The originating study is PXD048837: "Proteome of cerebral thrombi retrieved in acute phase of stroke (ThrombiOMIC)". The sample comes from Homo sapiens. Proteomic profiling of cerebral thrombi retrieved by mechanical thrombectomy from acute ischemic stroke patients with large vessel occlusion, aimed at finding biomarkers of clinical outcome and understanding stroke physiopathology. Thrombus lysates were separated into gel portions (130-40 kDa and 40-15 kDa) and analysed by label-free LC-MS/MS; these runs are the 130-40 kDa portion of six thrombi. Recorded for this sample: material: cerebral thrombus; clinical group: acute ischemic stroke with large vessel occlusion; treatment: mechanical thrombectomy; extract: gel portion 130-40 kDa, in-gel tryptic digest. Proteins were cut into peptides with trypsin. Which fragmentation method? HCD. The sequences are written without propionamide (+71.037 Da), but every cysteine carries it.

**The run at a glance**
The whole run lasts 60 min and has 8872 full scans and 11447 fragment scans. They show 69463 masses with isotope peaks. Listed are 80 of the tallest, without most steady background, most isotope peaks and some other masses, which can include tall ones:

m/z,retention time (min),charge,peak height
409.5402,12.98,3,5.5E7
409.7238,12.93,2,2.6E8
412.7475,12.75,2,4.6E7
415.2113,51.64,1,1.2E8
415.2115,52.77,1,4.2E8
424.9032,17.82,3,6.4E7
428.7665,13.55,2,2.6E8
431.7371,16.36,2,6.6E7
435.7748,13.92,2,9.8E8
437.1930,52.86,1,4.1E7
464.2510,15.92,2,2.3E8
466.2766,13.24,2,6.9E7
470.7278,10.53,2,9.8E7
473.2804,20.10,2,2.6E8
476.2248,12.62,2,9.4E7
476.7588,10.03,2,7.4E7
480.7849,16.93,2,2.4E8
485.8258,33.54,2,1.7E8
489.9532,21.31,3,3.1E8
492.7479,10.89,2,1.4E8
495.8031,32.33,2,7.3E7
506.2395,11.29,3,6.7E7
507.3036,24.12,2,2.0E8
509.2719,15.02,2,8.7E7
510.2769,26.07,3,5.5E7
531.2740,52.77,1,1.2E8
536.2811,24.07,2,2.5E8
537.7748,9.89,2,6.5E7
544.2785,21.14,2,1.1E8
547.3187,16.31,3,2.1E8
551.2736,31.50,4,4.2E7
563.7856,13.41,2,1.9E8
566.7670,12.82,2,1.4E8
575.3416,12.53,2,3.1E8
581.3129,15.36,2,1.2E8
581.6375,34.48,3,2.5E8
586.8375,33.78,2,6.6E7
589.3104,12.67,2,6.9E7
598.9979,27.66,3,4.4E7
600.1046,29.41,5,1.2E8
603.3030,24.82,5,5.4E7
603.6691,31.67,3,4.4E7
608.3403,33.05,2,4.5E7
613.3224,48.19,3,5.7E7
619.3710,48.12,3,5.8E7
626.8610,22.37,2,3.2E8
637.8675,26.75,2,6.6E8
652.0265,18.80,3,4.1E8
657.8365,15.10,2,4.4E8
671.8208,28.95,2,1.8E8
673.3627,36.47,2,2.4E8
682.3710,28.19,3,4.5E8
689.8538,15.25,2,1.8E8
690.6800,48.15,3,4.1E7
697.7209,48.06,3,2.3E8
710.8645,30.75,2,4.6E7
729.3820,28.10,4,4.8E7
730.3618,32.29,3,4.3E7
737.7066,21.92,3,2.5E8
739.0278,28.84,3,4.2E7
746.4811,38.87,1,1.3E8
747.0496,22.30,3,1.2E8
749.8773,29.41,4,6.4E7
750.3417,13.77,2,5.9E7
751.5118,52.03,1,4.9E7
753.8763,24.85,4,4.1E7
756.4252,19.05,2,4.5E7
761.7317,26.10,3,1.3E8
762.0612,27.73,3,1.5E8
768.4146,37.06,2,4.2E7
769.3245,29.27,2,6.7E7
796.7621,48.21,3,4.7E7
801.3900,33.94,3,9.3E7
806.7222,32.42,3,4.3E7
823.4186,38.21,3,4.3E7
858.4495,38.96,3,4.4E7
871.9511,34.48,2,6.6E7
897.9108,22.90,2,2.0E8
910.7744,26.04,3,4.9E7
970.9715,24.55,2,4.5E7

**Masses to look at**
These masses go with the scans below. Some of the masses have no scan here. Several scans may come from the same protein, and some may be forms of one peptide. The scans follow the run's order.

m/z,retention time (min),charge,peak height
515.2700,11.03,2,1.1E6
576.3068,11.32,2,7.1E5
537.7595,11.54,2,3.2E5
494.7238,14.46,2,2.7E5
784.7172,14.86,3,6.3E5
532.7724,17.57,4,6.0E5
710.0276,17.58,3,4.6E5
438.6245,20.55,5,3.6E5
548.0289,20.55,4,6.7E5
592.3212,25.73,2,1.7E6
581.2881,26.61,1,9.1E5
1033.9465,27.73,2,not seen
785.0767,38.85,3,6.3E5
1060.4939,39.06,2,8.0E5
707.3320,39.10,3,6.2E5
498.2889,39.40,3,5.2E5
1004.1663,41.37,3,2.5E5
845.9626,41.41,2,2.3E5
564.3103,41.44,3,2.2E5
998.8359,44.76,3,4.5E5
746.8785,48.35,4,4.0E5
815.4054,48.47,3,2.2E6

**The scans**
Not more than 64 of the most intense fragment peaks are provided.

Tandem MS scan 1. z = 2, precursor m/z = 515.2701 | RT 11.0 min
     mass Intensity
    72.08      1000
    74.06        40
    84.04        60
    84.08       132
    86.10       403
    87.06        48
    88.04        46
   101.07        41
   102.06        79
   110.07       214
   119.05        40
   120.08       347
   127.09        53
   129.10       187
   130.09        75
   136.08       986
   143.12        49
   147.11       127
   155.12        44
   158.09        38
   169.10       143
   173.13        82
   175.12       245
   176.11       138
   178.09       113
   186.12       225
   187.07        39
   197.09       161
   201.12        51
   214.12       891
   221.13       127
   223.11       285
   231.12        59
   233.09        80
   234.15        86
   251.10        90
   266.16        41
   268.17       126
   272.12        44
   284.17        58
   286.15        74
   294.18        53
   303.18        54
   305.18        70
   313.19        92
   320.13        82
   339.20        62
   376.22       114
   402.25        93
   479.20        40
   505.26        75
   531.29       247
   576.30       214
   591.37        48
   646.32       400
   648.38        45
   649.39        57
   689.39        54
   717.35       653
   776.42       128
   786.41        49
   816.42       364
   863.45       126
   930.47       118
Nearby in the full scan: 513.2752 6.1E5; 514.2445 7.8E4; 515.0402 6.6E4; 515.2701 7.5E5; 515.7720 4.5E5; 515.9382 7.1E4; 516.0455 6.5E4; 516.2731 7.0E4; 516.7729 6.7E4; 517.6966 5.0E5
Putative IDs:
1. VNVADEVQR (confidence 99%)
From: Beta-adducin (ADD2, P35612)
Peak labels: immonium V 72.08, b2 214.12, y6 717.35, y5 646.32, y7 816.42, y4 531.29, y1 175.12, a2 186.12, b2-NH3 197.09, y8 930.47, y3 402.25, b3 313.19, immonium E 102.06, y2-NH3 286.15, immonium E-H2O 84.04, y2 303.18, immonium N 87.06, immonium D 88.04, immonium Q 101.07, internal AD 187.07, y1-NH3 158.09
Looks chimeric with: YSSLAEAASK (2+), giving y1 147.11, y2 234.15, b2 251.10, y3 305.18, y4 376.22, y5 505.26, y6 576.30, y7 689.39, y8 776.42, y9 863.45

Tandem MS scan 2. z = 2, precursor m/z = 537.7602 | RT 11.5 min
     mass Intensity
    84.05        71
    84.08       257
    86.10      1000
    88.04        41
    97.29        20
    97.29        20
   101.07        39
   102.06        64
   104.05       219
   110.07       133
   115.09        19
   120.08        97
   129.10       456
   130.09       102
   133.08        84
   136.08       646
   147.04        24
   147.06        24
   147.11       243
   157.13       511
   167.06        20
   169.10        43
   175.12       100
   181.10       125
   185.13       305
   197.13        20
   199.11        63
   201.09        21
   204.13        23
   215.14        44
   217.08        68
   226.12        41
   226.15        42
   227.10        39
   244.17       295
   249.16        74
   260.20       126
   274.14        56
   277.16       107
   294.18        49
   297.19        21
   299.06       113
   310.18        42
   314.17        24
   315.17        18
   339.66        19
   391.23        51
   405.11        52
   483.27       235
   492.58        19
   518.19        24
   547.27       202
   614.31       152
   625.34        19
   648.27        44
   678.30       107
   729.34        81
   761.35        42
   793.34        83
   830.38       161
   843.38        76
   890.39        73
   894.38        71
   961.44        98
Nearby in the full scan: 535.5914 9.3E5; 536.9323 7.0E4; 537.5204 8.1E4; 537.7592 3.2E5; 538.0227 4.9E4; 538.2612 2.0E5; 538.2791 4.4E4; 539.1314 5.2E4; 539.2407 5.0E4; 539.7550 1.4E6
Putative IDs:
1. IAELCDDPK (confidence 99%)
From: Vinculin (VCL, P18206)
Peak labels: immonium L/I 86.10, a2 157.13, y1-H2O 129.10, b2 185.13, y2 244.17, immonium K-NH3 84.08, y1 147.11, y1-NH3 130.09, y7 890.39, immonium E-H2O 84.05, immonium E 102.06, internal CDD 405.11, y5 648.27, y6 761.35, y2-H2O 226.15, immonium D 88.04, b3 314.17, internal LCDD 518.19

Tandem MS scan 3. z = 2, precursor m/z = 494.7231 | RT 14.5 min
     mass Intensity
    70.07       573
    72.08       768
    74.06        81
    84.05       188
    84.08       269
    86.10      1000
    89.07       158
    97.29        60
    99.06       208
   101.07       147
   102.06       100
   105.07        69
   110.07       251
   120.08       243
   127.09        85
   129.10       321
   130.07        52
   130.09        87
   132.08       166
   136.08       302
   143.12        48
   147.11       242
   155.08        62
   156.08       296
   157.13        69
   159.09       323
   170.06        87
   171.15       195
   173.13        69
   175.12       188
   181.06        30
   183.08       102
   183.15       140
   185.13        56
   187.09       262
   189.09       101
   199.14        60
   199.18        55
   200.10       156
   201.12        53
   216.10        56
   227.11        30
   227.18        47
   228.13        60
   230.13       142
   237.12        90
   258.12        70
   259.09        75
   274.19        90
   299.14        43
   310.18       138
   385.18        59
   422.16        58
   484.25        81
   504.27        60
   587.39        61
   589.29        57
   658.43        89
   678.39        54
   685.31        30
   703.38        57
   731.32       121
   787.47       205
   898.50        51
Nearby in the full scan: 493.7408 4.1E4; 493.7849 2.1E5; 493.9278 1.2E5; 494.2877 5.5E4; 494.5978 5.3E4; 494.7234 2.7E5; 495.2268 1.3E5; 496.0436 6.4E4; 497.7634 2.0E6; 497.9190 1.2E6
Putative IDs:
1. AWEEYYK (confidence 45%)
From: Far upstream element-binding protein 1 (FUBP1, Q96AE4) (or a close relative), if the peptide is right
Peak labels: immonium W 159.09, y1-H2O 129.10, immonium Y 136.08, immonium K-NH3 84.08, y1 147.11, immonium E-H2O 84.05, a2 230.13, y2 310.18, y5 731.32, immonium E 102.06, y1-NH3 130.09, b2 258.12

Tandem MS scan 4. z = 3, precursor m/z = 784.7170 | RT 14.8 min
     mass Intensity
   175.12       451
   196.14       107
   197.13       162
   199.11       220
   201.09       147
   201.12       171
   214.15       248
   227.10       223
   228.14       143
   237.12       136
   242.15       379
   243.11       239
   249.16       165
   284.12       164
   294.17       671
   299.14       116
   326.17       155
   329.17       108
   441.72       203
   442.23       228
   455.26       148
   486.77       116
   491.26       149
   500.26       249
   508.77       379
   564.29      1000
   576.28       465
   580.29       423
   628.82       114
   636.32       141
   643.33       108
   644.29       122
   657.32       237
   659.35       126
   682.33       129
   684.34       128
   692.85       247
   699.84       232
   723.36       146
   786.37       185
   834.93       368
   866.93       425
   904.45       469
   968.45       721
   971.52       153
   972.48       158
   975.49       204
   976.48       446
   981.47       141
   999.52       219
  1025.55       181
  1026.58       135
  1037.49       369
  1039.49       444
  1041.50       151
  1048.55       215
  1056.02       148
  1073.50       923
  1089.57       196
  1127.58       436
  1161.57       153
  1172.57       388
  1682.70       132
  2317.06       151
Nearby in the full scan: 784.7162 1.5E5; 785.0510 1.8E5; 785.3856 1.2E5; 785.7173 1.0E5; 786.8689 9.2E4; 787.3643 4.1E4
Putative IDs:
1. HRPHEVGSVQWAGSTFGPM(ox)QK (confidence 90%)
From: Beta-adducin (ADD2, P35612)
Peak labels: b10^2 564.29, y9 968.45, b2 294.17, y5 576.28, y10 1039.49, b10 1127.58, b9^2 500.26, b12^2 692.85, b5 657.32, b8-H2O^2 isotope 442.23, b9 999.52, y10-CH4SO 975.49, b8-H2O^2 441.72, a9 971.52, y11-CH4SO 1161.57, b9-H2O^2 491.26, y4-CH4SO 455.26, y6 723.36, y18^2 981.47, b12-NH3^2 684.34, y6-CH4SO 659.35, b5^2 329.17

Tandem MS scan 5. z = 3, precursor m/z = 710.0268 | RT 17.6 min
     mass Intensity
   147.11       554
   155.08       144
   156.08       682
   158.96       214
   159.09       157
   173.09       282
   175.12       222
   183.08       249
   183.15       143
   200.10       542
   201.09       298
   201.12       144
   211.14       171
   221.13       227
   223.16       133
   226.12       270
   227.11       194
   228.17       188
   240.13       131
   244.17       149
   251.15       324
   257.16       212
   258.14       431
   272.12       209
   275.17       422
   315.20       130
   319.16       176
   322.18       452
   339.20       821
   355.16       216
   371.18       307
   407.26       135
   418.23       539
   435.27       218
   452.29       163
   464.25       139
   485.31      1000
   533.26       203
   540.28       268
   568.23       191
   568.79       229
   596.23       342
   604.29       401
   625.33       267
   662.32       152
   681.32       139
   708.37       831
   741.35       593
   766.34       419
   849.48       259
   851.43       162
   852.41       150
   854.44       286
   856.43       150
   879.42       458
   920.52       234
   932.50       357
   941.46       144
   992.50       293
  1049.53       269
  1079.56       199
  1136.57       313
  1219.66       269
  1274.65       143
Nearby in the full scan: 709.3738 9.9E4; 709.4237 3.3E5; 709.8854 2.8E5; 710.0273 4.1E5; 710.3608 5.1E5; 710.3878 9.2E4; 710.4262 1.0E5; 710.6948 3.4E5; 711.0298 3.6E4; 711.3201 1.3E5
Putative IDs:
1. AEEEHLGILGPQLHADVGDK (confidence 99%)
From: Ceruloplasmin (CP, P00450)
Peak labels: internal PQL 339.20, y7 741.35, y1 147.11, y4 418.23, b8 879.42, b7 766.34, y6 604.29, b5 596.23, y11 1136.57, y7^2 371.18, b2 201.09, b9 992.50, y8 854.44, a2 173.09, b10 1049.53, y10^2 540.28, y12^2 625.33, b2-H2O 183.08, y11^2 568.79, b6^2 355.16, internal DVG 272.12, y5 533.26, y10 1079.56, a5 568.23, y3 319.16, a8 851.43, internal PQLHAD 662.32, b12 1274.65

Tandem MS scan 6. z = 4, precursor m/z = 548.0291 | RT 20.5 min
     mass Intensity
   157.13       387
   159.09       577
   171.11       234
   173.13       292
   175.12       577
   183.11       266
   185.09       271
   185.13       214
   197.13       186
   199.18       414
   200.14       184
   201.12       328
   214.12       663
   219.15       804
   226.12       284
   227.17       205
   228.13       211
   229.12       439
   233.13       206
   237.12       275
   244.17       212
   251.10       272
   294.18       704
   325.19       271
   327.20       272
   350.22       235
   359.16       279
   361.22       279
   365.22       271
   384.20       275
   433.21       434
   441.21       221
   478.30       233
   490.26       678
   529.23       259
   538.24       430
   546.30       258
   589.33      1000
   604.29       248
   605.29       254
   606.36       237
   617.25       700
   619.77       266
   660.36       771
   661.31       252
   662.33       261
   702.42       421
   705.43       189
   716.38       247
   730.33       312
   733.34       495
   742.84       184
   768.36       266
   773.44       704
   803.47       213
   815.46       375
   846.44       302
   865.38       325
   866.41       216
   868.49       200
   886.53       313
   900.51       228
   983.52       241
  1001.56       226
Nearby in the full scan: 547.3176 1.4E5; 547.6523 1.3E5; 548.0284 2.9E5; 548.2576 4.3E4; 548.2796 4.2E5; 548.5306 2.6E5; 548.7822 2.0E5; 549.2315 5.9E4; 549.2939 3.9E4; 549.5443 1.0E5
Putative IDs:
1. FVHTSFHGVGHDYVQLAFK (confidence 90%)
From: Glucose 1,6-bisphosphate synthase (PGM2L1, Q6PCE3)
Peak labels: y5-NH3 589.33, a2 219.15, y2 294.18, internal GVG 214.12, b3 384.20, y3 365.22, y3^2 183.11, b12^2 661.31, y8 983.52, y5 606.36, y4 478.30, b12^3 441.21, y7 868.49, y6 705.43, b13^2 742.84

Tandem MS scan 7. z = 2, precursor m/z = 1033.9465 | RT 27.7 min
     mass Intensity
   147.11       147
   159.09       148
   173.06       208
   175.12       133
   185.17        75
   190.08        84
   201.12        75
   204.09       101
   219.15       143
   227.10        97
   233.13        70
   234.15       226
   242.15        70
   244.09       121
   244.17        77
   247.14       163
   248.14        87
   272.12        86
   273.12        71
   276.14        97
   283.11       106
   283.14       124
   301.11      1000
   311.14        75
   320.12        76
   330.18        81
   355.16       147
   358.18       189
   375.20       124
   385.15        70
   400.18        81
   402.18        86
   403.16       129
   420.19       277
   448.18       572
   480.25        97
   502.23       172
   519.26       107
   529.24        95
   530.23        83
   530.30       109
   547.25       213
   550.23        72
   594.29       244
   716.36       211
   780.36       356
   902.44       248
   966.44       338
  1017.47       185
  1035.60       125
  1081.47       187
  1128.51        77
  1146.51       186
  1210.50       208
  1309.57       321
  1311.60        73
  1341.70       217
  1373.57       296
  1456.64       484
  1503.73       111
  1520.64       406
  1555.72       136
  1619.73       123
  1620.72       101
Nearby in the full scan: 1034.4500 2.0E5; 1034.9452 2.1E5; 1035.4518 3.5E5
Putative IDs:
1. GDQFVFYEDWGENM(ox)VSK (confidence 99%)
From: Acylamino-acid-releasing enzyme (APEH, P13798)
Peak labels: b3 301.11, b4 448.18, y12-CH4SO 1456.64, y12 1520.64, y7 780.36, y8 966.44, y11-CH4SO 1309.57, y11 1373.57, a4 420.19, y8-CH4SO 902.44, y5 594.29, y2 234.15, b5 547.25, y7-CH4SO 716.36, b2 173.06, y10 1210.50, y9 1081.47, y10-CH4SO 1146.51, y9-CH4SO 1017.47, internal FV 247.14, immonium W 159.09, y1 147.11, internal FV-CO 219.15, internal QFV 375.20, internal DQ 244.09, a5 519.26, b3-H2O 283.11, y4 480.25, internal QF 276.14, internal QF-CO 248.14, b5-NH3 530.23, internal FY 311.14, a3 273.12

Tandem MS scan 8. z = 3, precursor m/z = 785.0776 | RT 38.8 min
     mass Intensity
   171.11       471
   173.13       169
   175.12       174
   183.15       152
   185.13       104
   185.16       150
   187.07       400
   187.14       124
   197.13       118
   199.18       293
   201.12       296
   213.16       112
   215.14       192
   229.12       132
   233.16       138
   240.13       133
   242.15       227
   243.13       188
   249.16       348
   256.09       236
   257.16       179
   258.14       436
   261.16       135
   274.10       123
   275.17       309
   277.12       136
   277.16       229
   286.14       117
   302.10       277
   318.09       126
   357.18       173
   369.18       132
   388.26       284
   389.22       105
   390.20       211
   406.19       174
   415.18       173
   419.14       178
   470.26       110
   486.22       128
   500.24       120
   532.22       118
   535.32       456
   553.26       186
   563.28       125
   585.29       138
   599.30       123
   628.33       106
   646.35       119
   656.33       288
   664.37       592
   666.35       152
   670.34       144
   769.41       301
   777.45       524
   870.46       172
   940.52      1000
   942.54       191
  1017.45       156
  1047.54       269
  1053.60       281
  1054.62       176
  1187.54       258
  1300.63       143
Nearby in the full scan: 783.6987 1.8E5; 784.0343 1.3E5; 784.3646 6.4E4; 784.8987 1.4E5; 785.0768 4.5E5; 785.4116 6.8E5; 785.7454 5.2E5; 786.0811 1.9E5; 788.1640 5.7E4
Putative IDs:
1. AVVGEEALTSDDLLYLEFLQK (confidence 99%)
From: V-type proton ATPase subunit B, brain isoform (ATP6V1B2, P21281)
Peak labels: y7 940.52, y5 664.37, y6 777.45, b2 171.11, y4 535.32, y2-NH3 258.14, internal GE 187.07, internal LY-CO 249.16, y2 275.17, b8 769.41, internal DL-CO 201.12, b7 656.33, y3 388.26, y8 1053.60, b12 1187.54, internal LY 277.16, internal LQ 242.15, internal LEF 390.20, internal LT 215.14, internal LE 243.13, internal YLEF 553.26, y2-H2O 257.16, internal TSDD 419.14, b9 870.46, b13 1300.63, b6 585.29, internal FL-CO 233.16, internal EF 277.12, internal FL 261.16, internal DL 229.12, internal SDD 318.09, internal LT-CO 187.14, y5-H2O 646.35, internal LT-H2O 197.13, internal VGE 286.14, a7 628.33, internal FLQ 389.22, internal AL 185.13

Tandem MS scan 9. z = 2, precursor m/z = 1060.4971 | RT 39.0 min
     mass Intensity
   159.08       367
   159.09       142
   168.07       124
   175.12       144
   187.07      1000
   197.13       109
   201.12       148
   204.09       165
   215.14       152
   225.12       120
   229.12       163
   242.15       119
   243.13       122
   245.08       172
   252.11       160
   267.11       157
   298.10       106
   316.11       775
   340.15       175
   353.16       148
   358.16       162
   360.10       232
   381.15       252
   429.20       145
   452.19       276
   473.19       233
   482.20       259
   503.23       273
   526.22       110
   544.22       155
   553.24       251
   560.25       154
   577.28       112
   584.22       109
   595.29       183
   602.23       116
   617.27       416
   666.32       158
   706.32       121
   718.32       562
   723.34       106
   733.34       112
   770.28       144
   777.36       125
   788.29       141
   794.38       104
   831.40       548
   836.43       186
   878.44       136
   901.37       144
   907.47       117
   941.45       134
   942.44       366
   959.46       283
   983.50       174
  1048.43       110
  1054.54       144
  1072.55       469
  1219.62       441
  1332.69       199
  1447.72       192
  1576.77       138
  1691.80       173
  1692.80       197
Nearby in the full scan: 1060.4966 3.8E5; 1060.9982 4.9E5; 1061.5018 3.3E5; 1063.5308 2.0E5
Putative IDs:
1. GEELDEDLFLQLTGGHEAF (confidence 99%)
From: Fermitin family homolog 3 (FERMT3, Q86UX7)
Peak labels: b2 187.07, b3 316.11, y7 718.32, y8 831.40, y10 1072.55, y11 1219.62, y6 617.27, a2 159.08, b17^2 942.44, y9 959.46, y4 503.23, internal GGHE 381.15, internal LDED 473.19, internal DED 360.10, y12 1332.69, y15 isotope 1692.80, y13 1447.72, internal ELD-H2O 340.15, y15 1691.80, internal DE 245.08, internal LD 229.12, internal ELD 358.16, internal GGH 252.11, internal HE 267.11, b5 544.22, y5 560.25, internal LT 215.14, internal TGGH 353.16, internal LD-CO 201.12, b4 429.20, y10-H2O 1054.54, b8 901.37, b7-H2O 770.28, b7 788.29, y14 1576.77, y9-H2O 941.45, internal EL 243.13, internal EL-H2O 225.12, internal LQ 242.15, b9 1048.43, b5-H2O 526.22, internal LT-H2O 197.13, b3-H2O 298.10

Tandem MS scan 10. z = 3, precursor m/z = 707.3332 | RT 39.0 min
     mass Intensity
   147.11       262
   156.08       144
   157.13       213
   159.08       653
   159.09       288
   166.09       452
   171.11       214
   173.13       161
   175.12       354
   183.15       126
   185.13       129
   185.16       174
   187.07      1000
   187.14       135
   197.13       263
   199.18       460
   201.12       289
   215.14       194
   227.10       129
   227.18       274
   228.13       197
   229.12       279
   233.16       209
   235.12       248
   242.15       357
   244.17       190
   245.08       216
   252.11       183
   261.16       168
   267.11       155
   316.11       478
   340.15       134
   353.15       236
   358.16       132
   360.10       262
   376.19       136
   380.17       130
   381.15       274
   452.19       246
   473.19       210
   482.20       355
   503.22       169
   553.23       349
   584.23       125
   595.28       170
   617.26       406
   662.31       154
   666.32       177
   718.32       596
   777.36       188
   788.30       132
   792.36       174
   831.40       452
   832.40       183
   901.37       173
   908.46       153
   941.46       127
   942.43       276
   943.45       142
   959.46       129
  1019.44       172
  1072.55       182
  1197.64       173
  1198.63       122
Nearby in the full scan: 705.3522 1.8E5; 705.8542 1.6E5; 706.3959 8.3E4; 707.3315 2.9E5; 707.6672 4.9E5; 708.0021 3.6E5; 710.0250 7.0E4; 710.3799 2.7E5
The same neutral mass as scan 9, at another charge and at about the same time. The peaks in common include scan 9's b8, b17^2, y4, y6, y7, y8, y9 and y10.
Putative IDs:
1. GEELDEDLFLQLTGGHEAF (confidence 99%)
From: Fermitin family homolog 3 (FERMT3, Q86UX7)
Peak labels: b2 187.07, a2 159.08, y7 718.32, b3 316.11, y1 166.09, y8 831.40, y6 617.26, b17^2 942.43, internal GGHE 381.15, internal DED 360.10, internal TGGH 353.15, internal LDED 473.19, internal GGH 252.11, y10 1072.55, b8 901.37, y4 503.22, internal DLF 376.19, internal ELD-H2O 340.15, internal ELD 358.16, b7 788.30, y9 959.46, y9-H2O 941.46

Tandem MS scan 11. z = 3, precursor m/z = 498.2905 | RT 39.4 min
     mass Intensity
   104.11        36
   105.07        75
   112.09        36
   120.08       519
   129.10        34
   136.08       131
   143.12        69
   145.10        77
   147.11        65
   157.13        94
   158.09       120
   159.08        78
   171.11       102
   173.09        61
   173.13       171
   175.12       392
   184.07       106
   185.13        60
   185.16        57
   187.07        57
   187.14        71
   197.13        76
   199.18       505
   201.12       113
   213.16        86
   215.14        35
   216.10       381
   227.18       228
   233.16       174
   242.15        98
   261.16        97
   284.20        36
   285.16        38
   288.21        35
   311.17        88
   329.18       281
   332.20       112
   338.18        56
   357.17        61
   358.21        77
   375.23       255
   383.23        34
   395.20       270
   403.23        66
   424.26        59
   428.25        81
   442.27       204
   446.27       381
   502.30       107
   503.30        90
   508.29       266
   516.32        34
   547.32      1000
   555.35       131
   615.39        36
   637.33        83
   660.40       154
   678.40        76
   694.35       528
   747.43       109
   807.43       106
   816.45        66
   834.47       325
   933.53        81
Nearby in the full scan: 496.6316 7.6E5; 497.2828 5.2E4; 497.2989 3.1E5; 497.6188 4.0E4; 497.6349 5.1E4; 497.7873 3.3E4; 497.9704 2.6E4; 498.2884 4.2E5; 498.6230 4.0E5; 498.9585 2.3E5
Putative IDs:
1. FLAVALALGELGYR (confidence 99%)
From: Nicotinate phosphoribosyltransferase (NAPRT, Q6XQN6)
Peak labels: y6 694.35, immonium F 120.08, y1 175.12, y3 395.20, y4 508.29, a2 233.16, immonium Y 136.08, y1-NH3 158.09, b3 332.20, b5 502.30, y7 807.43, internal AVA 242.15, b2 261.16, y5 637.33, internal GELG 357.17, y2 338.18, b6 615.39, internal LAV 284.20, immonium R-NH3 112.09

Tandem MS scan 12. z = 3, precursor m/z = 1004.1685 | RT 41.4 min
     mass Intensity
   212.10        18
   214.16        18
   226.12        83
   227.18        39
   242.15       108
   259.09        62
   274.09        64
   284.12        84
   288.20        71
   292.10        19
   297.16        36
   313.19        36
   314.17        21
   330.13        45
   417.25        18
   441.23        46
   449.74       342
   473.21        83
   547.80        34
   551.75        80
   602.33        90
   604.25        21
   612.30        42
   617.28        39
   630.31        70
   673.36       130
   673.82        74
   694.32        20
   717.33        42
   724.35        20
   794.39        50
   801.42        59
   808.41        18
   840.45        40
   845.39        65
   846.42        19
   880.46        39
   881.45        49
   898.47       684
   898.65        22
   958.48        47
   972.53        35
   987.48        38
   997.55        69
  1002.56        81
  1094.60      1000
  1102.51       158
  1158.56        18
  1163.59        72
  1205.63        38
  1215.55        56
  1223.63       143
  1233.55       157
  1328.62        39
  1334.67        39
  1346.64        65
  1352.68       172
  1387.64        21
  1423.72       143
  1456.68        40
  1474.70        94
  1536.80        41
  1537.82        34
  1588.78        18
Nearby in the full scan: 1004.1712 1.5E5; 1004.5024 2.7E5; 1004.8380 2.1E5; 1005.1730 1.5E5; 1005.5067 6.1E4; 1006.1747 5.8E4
Putative IDs:
1. LLGSDGSPLM(ox)DMLQLAEEPVPQAGQELR (confidence 98%)
From: Nicotinate phosphoribosyltransferase (NAPRT, Q6XQN6)
Peak labels: y10 1094.60, y8 898.47, y8^2 449.74, y12 1352.68, b11 1102.51, b12 1233.55, y11 1223.63, y13 1423.72, y6 673.36, internal LQ 242.15, b14 1474.70, y5 602.33, internal PQ 226.12, internal PLM(ox)D 473.21, y2 288.20, b7 630.31, y9 997.55, b13 1346.64, internal EE 259.09, y7 801.42, y8-NH3 881.45, y8-NH3^2 441.23, internal AEE 330.13, b7-H2O 612.30, internal PLM(ox)DML 717.33, y14 1536.80, b9 840.45, b14-H2O 1456.68, b13-H2O 1328.62, y12-H2O 1334.67, b2 227.18, y8-H2O 880.46, b10 987.48, y11-H2O 1205.63, internal PQA 297.16, internal QLA 313.19, y10^2 547.80, internal LAE 314.17, internal PLM(ox)DM 604.25, y3 417.25, internal LQ-CO 214.16

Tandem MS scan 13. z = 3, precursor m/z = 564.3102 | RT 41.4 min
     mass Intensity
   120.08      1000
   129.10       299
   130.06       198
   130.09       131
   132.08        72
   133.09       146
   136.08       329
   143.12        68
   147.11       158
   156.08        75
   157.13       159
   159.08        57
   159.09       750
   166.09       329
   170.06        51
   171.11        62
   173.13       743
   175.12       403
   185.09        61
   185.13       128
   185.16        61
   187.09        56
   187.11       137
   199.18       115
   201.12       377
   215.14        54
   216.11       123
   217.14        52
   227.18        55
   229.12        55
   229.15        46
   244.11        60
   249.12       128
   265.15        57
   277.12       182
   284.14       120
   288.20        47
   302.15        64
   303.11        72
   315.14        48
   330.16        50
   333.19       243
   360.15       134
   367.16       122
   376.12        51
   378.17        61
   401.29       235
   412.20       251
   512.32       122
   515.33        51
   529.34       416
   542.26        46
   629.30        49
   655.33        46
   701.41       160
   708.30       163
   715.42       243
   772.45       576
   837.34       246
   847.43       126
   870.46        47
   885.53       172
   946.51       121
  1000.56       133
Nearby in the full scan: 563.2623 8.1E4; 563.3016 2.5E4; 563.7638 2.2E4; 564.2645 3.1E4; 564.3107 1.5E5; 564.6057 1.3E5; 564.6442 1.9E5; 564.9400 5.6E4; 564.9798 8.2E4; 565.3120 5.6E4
Putative IDs:
1. TVFETLDIGWQLLR (confidence 99%)
From: V-type proton ATPase subunit B, brain isoform (ATP6V1B2, P21281)
Peak labels: immonium F 120.08, immonium W 159.09, a2 173.13, y6 772.45, y4 529.34, y1 175.12, b2 201.12, y5 715.42, y3 401.29, internal FE 277.12, y7 885.53, internal FET-H2O 360.15, y8 1000.56, internal FE-CO 249.12, internal GW-CO 216.11, y4-NH3 512.32, internal LL-CO 199.18, internal IG-CO 143.12, internal IG 171.11, internal FET 378.17, internal GW 244.11, internal LD 229.12, internal LL 227.18, internal TL 215.14, internal TLD 330.16, internal WQ 315.14, y2 288.20

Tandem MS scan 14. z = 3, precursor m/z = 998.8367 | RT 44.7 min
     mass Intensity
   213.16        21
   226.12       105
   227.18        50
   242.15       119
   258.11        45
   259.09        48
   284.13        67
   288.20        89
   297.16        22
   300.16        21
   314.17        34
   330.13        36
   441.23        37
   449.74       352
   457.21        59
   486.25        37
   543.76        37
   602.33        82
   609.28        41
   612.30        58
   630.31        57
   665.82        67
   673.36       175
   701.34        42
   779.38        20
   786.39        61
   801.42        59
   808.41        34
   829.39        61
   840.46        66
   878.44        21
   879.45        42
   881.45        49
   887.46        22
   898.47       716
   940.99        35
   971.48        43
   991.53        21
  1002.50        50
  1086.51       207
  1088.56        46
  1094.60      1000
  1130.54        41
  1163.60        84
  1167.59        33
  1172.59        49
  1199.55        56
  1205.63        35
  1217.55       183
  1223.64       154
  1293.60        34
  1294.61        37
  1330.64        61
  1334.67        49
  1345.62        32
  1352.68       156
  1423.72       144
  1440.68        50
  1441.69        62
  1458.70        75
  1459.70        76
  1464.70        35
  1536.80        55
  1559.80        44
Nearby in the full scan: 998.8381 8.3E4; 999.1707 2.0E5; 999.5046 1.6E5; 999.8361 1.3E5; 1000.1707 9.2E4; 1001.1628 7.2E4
Relative to scan 12, the neutral mass is about 16.00 Da lighter. Recurring here: that scan's y7, y8, y8^2, y10, y11, y12, y13 and y14. Shifted by that mass: that scan's b10 to 971.48, b11 to 1086.51, b12 to 1217.55, b13 to 1330.64, b14 to 1458.70.
Putative IDs:
1. LLGSDGSPLMDMLQLAEEPVPQAGQELR (confidence 99%)
From: Nicotinate phosphoribosyltransferase (NAPRT, Q6XQN6)
Peak labels: y10 1094.60, y8 898.47, y8^2 449.74, b11 1086.51, b12 1217.55, y6 673.36, y12 1352.68, y11 1223.64, y13 1423.72, internal LQ 242.15, internal PQ 226.12, y2 288.20, y5 602.33, b14 isotope 1459.70, b14 1458.70, b14-H2O isotope 1441.69, b13 1330.64, internal PLMD 457.21, y7 801.42, b7-H2O 612.30, b7 630.31, y14 1536.80, b2 227.18, b14-H2O 1440.68, y12-H2O 1334.67, y8-NH3 881.45, internal EE 259.09, internal QE 258.11, b10 971.48, internal PLMDML 701.34, y8-NH3^2 441.23, b5 486.25, internal AEE 330.13, y11-H2O 1205.63, internal LAE 314.17, internal PQA 297.16

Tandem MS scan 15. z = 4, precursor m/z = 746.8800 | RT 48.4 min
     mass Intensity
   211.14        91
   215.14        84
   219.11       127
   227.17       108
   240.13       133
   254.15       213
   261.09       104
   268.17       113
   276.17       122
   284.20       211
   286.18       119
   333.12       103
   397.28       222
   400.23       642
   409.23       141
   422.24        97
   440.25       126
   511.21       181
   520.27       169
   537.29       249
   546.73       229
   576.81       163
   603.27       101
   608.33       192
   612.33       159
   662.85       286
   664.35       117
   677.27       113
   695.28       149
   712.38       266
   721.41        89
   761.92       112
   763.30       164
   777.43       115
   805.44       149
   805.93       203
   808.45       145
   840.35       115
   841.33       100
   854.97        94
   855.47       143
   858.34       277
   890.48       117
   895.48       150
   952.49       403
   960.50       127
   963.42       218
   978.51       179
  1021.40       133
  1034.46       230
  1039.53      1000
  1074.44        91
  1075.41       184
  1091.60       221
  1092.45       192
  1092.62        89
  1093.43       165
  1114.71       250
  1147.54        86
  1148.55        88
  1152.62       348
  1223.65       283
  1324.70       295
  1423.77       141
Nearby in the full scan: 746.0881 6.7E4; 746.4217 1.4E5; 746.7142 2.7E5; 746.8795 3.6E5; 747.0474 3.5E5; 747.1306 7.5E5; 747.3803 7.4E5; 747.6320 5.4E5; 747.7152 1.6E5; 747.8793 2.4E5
Putative IDs:
1. NAM(ox)FNTYYALAVSVVTAISGSSLAHPQR (confidence 99%)
From: Blood group Rh(CE) polypeptide (RHCE, P18577)
Peak labels: y10 1039.53, y3 400.23, y9 952.49, y11 1152.62, y13 1324.70, y13^2 662.85, y12 1223.65, b7 858.34, y14^2 712.38, y4 537.29, internal LAV 284.20, y5 608.33, b9 1092.45, b9-NH3 1075.41, y10^2 520.27, y11^2 576.81, y12^2 612.33, y8 895.48, b6 695.28, y16^2 805.44, y7 808.45, y17^2 isotope 855.47, y14 1423.77, b8 1021.40, internal VSV 286.18, y18^2 890.48, internal VSV-H2O 268.17, b6-H2O 677.27, y15^2 761.92, b3 333.12, b7-NH3 841.33, y17^2 854.97, b9-H2O 1074.44, y6 721.41

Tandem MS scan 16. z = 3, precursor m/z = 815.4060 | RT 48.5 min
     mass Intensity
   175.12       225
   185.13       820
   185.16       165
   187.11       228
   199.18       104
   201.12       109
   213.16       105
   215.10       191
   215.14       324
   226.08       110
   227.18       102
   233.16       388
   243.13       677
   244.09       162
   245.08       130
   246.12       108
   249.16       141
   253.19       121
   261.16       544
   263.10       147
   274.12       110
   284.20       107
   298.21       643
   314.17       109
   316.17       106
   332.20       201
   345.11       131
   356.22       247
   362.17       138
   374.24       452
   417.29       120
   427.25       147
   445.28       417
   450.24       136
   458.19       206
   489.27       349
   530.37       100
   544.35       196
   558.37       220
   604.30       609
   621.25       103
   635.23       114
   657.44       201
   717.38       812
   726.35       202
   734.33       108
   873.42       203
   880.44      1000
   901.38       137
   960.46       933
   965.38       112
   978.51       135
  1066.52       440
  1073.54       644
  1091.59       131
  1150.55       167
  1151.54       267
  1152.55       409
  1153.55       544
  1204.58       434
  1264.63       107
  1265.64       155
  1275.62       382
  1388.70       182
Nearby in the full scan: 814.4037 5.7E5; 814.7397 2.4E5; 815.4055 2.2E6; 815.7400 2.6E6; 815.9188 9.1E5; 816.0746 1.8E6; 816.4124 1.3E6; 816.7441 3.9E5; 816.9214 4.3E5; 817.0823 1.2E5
Putative IDs:
1. ALLFLVFDENESWYLDDNIK (confidence 99%)
From: Ceruloplasmin (CP, P00450)
Peak labels: y7 880.44, b2 185.13, y6 717.38, b3 298.21, y5 604.30, y9 1153.55, y3 374.24, y8 1066.52, b4 445.28, y4 489.27, b5 558.37, internal LDDN 458.19, b6 657.44, internal VFD 362.17, internal DDN 345.11, a4 417.29, a5 530.37

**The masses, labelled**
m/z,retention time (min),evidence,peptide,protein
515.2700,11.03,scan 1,VNVADEVQR,ADD2
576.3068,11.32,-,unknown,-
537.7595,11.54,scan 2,IAELCDDPK,VCL
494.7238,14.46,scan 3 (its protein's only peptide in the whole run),AWEEYYK (only a guess),"FUBP1 (or a close relative), if the peptide is right (rests on one peptide)"
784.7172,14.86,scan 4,HRPHEVGSVQWAGSTFGPM(ox)QK,ADD2
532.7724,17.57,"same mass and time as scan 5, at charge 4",AEEEHLGILGPQLHADVGDK,CP
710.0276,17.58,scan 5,AEEEHLGILGPQLHADVGDK,CP
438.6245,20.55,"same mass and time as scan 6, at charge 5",FVHTSFHGVGHDYVQLAFK,PGM2L1
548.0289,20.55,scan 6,FVHTSFHGVGHDYVQLAFK,PGM2L1
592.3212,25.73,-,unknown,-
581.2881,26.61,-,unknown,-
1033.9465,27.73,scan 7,GDQFVFYEDWGENM(ox)VSK,APEH
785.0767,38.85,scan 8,AVVGEEALTSDDLLYLEFLQK,ATP6V1B2
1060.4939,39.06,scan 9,GEELDEDLFLQLTGGHEAF,FERMT3
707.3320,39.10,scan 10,GEELDEDLFLQLTGGHEAF,FERMT3
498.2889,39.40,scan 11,FLAVALALGELGYR,NAPRT
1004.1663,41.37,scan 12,LLGSDGSPLM(ox)DMLQLAEEPVPQAGQELR,NAPRT
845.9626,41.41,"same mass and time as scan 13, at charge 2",TVFETLDIGWQLLR,ATP6V1B2
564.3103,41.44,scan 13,TVFETLDIGWQLLR,ATP6V1B2
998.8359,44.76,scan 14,LLGSDGSPLMDMLQLAEEPVPQAGQELR,NAPRT
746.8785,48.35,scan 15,NAM(ox)FNTYYALAVSVVTAISGSSLAHPQR,RHCE
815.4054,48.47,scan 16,ALLFLVFDENESWYLDDNIK,CP

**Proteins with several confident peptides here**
- Scans 1 and 4: 2 peptides of Beta-adducin (ADD2, P35612). These scans cover residues 337-357 and 443-451 of its 726 residues.
- Scans 5 and 16: 2 peptides of Ceruloplasmin (CP, P00450). These scans cover residues 800-819 and 917-936 of its 1065 residues.
- Scans 8 and 13: 2 peptides of V-type proton ATPase subunit B, brain isoform (ATP6V1B2, P21281). These scans cover residues 437-457 and 472-485 of its 511 residues.
- Scans 11, 12 and 14: 2 peptides of Nicotinate phosphoribosyltransferase (NAPRT, Q6XQN6). These scans cover residues 300-313 and 426-453 of its 538 residues.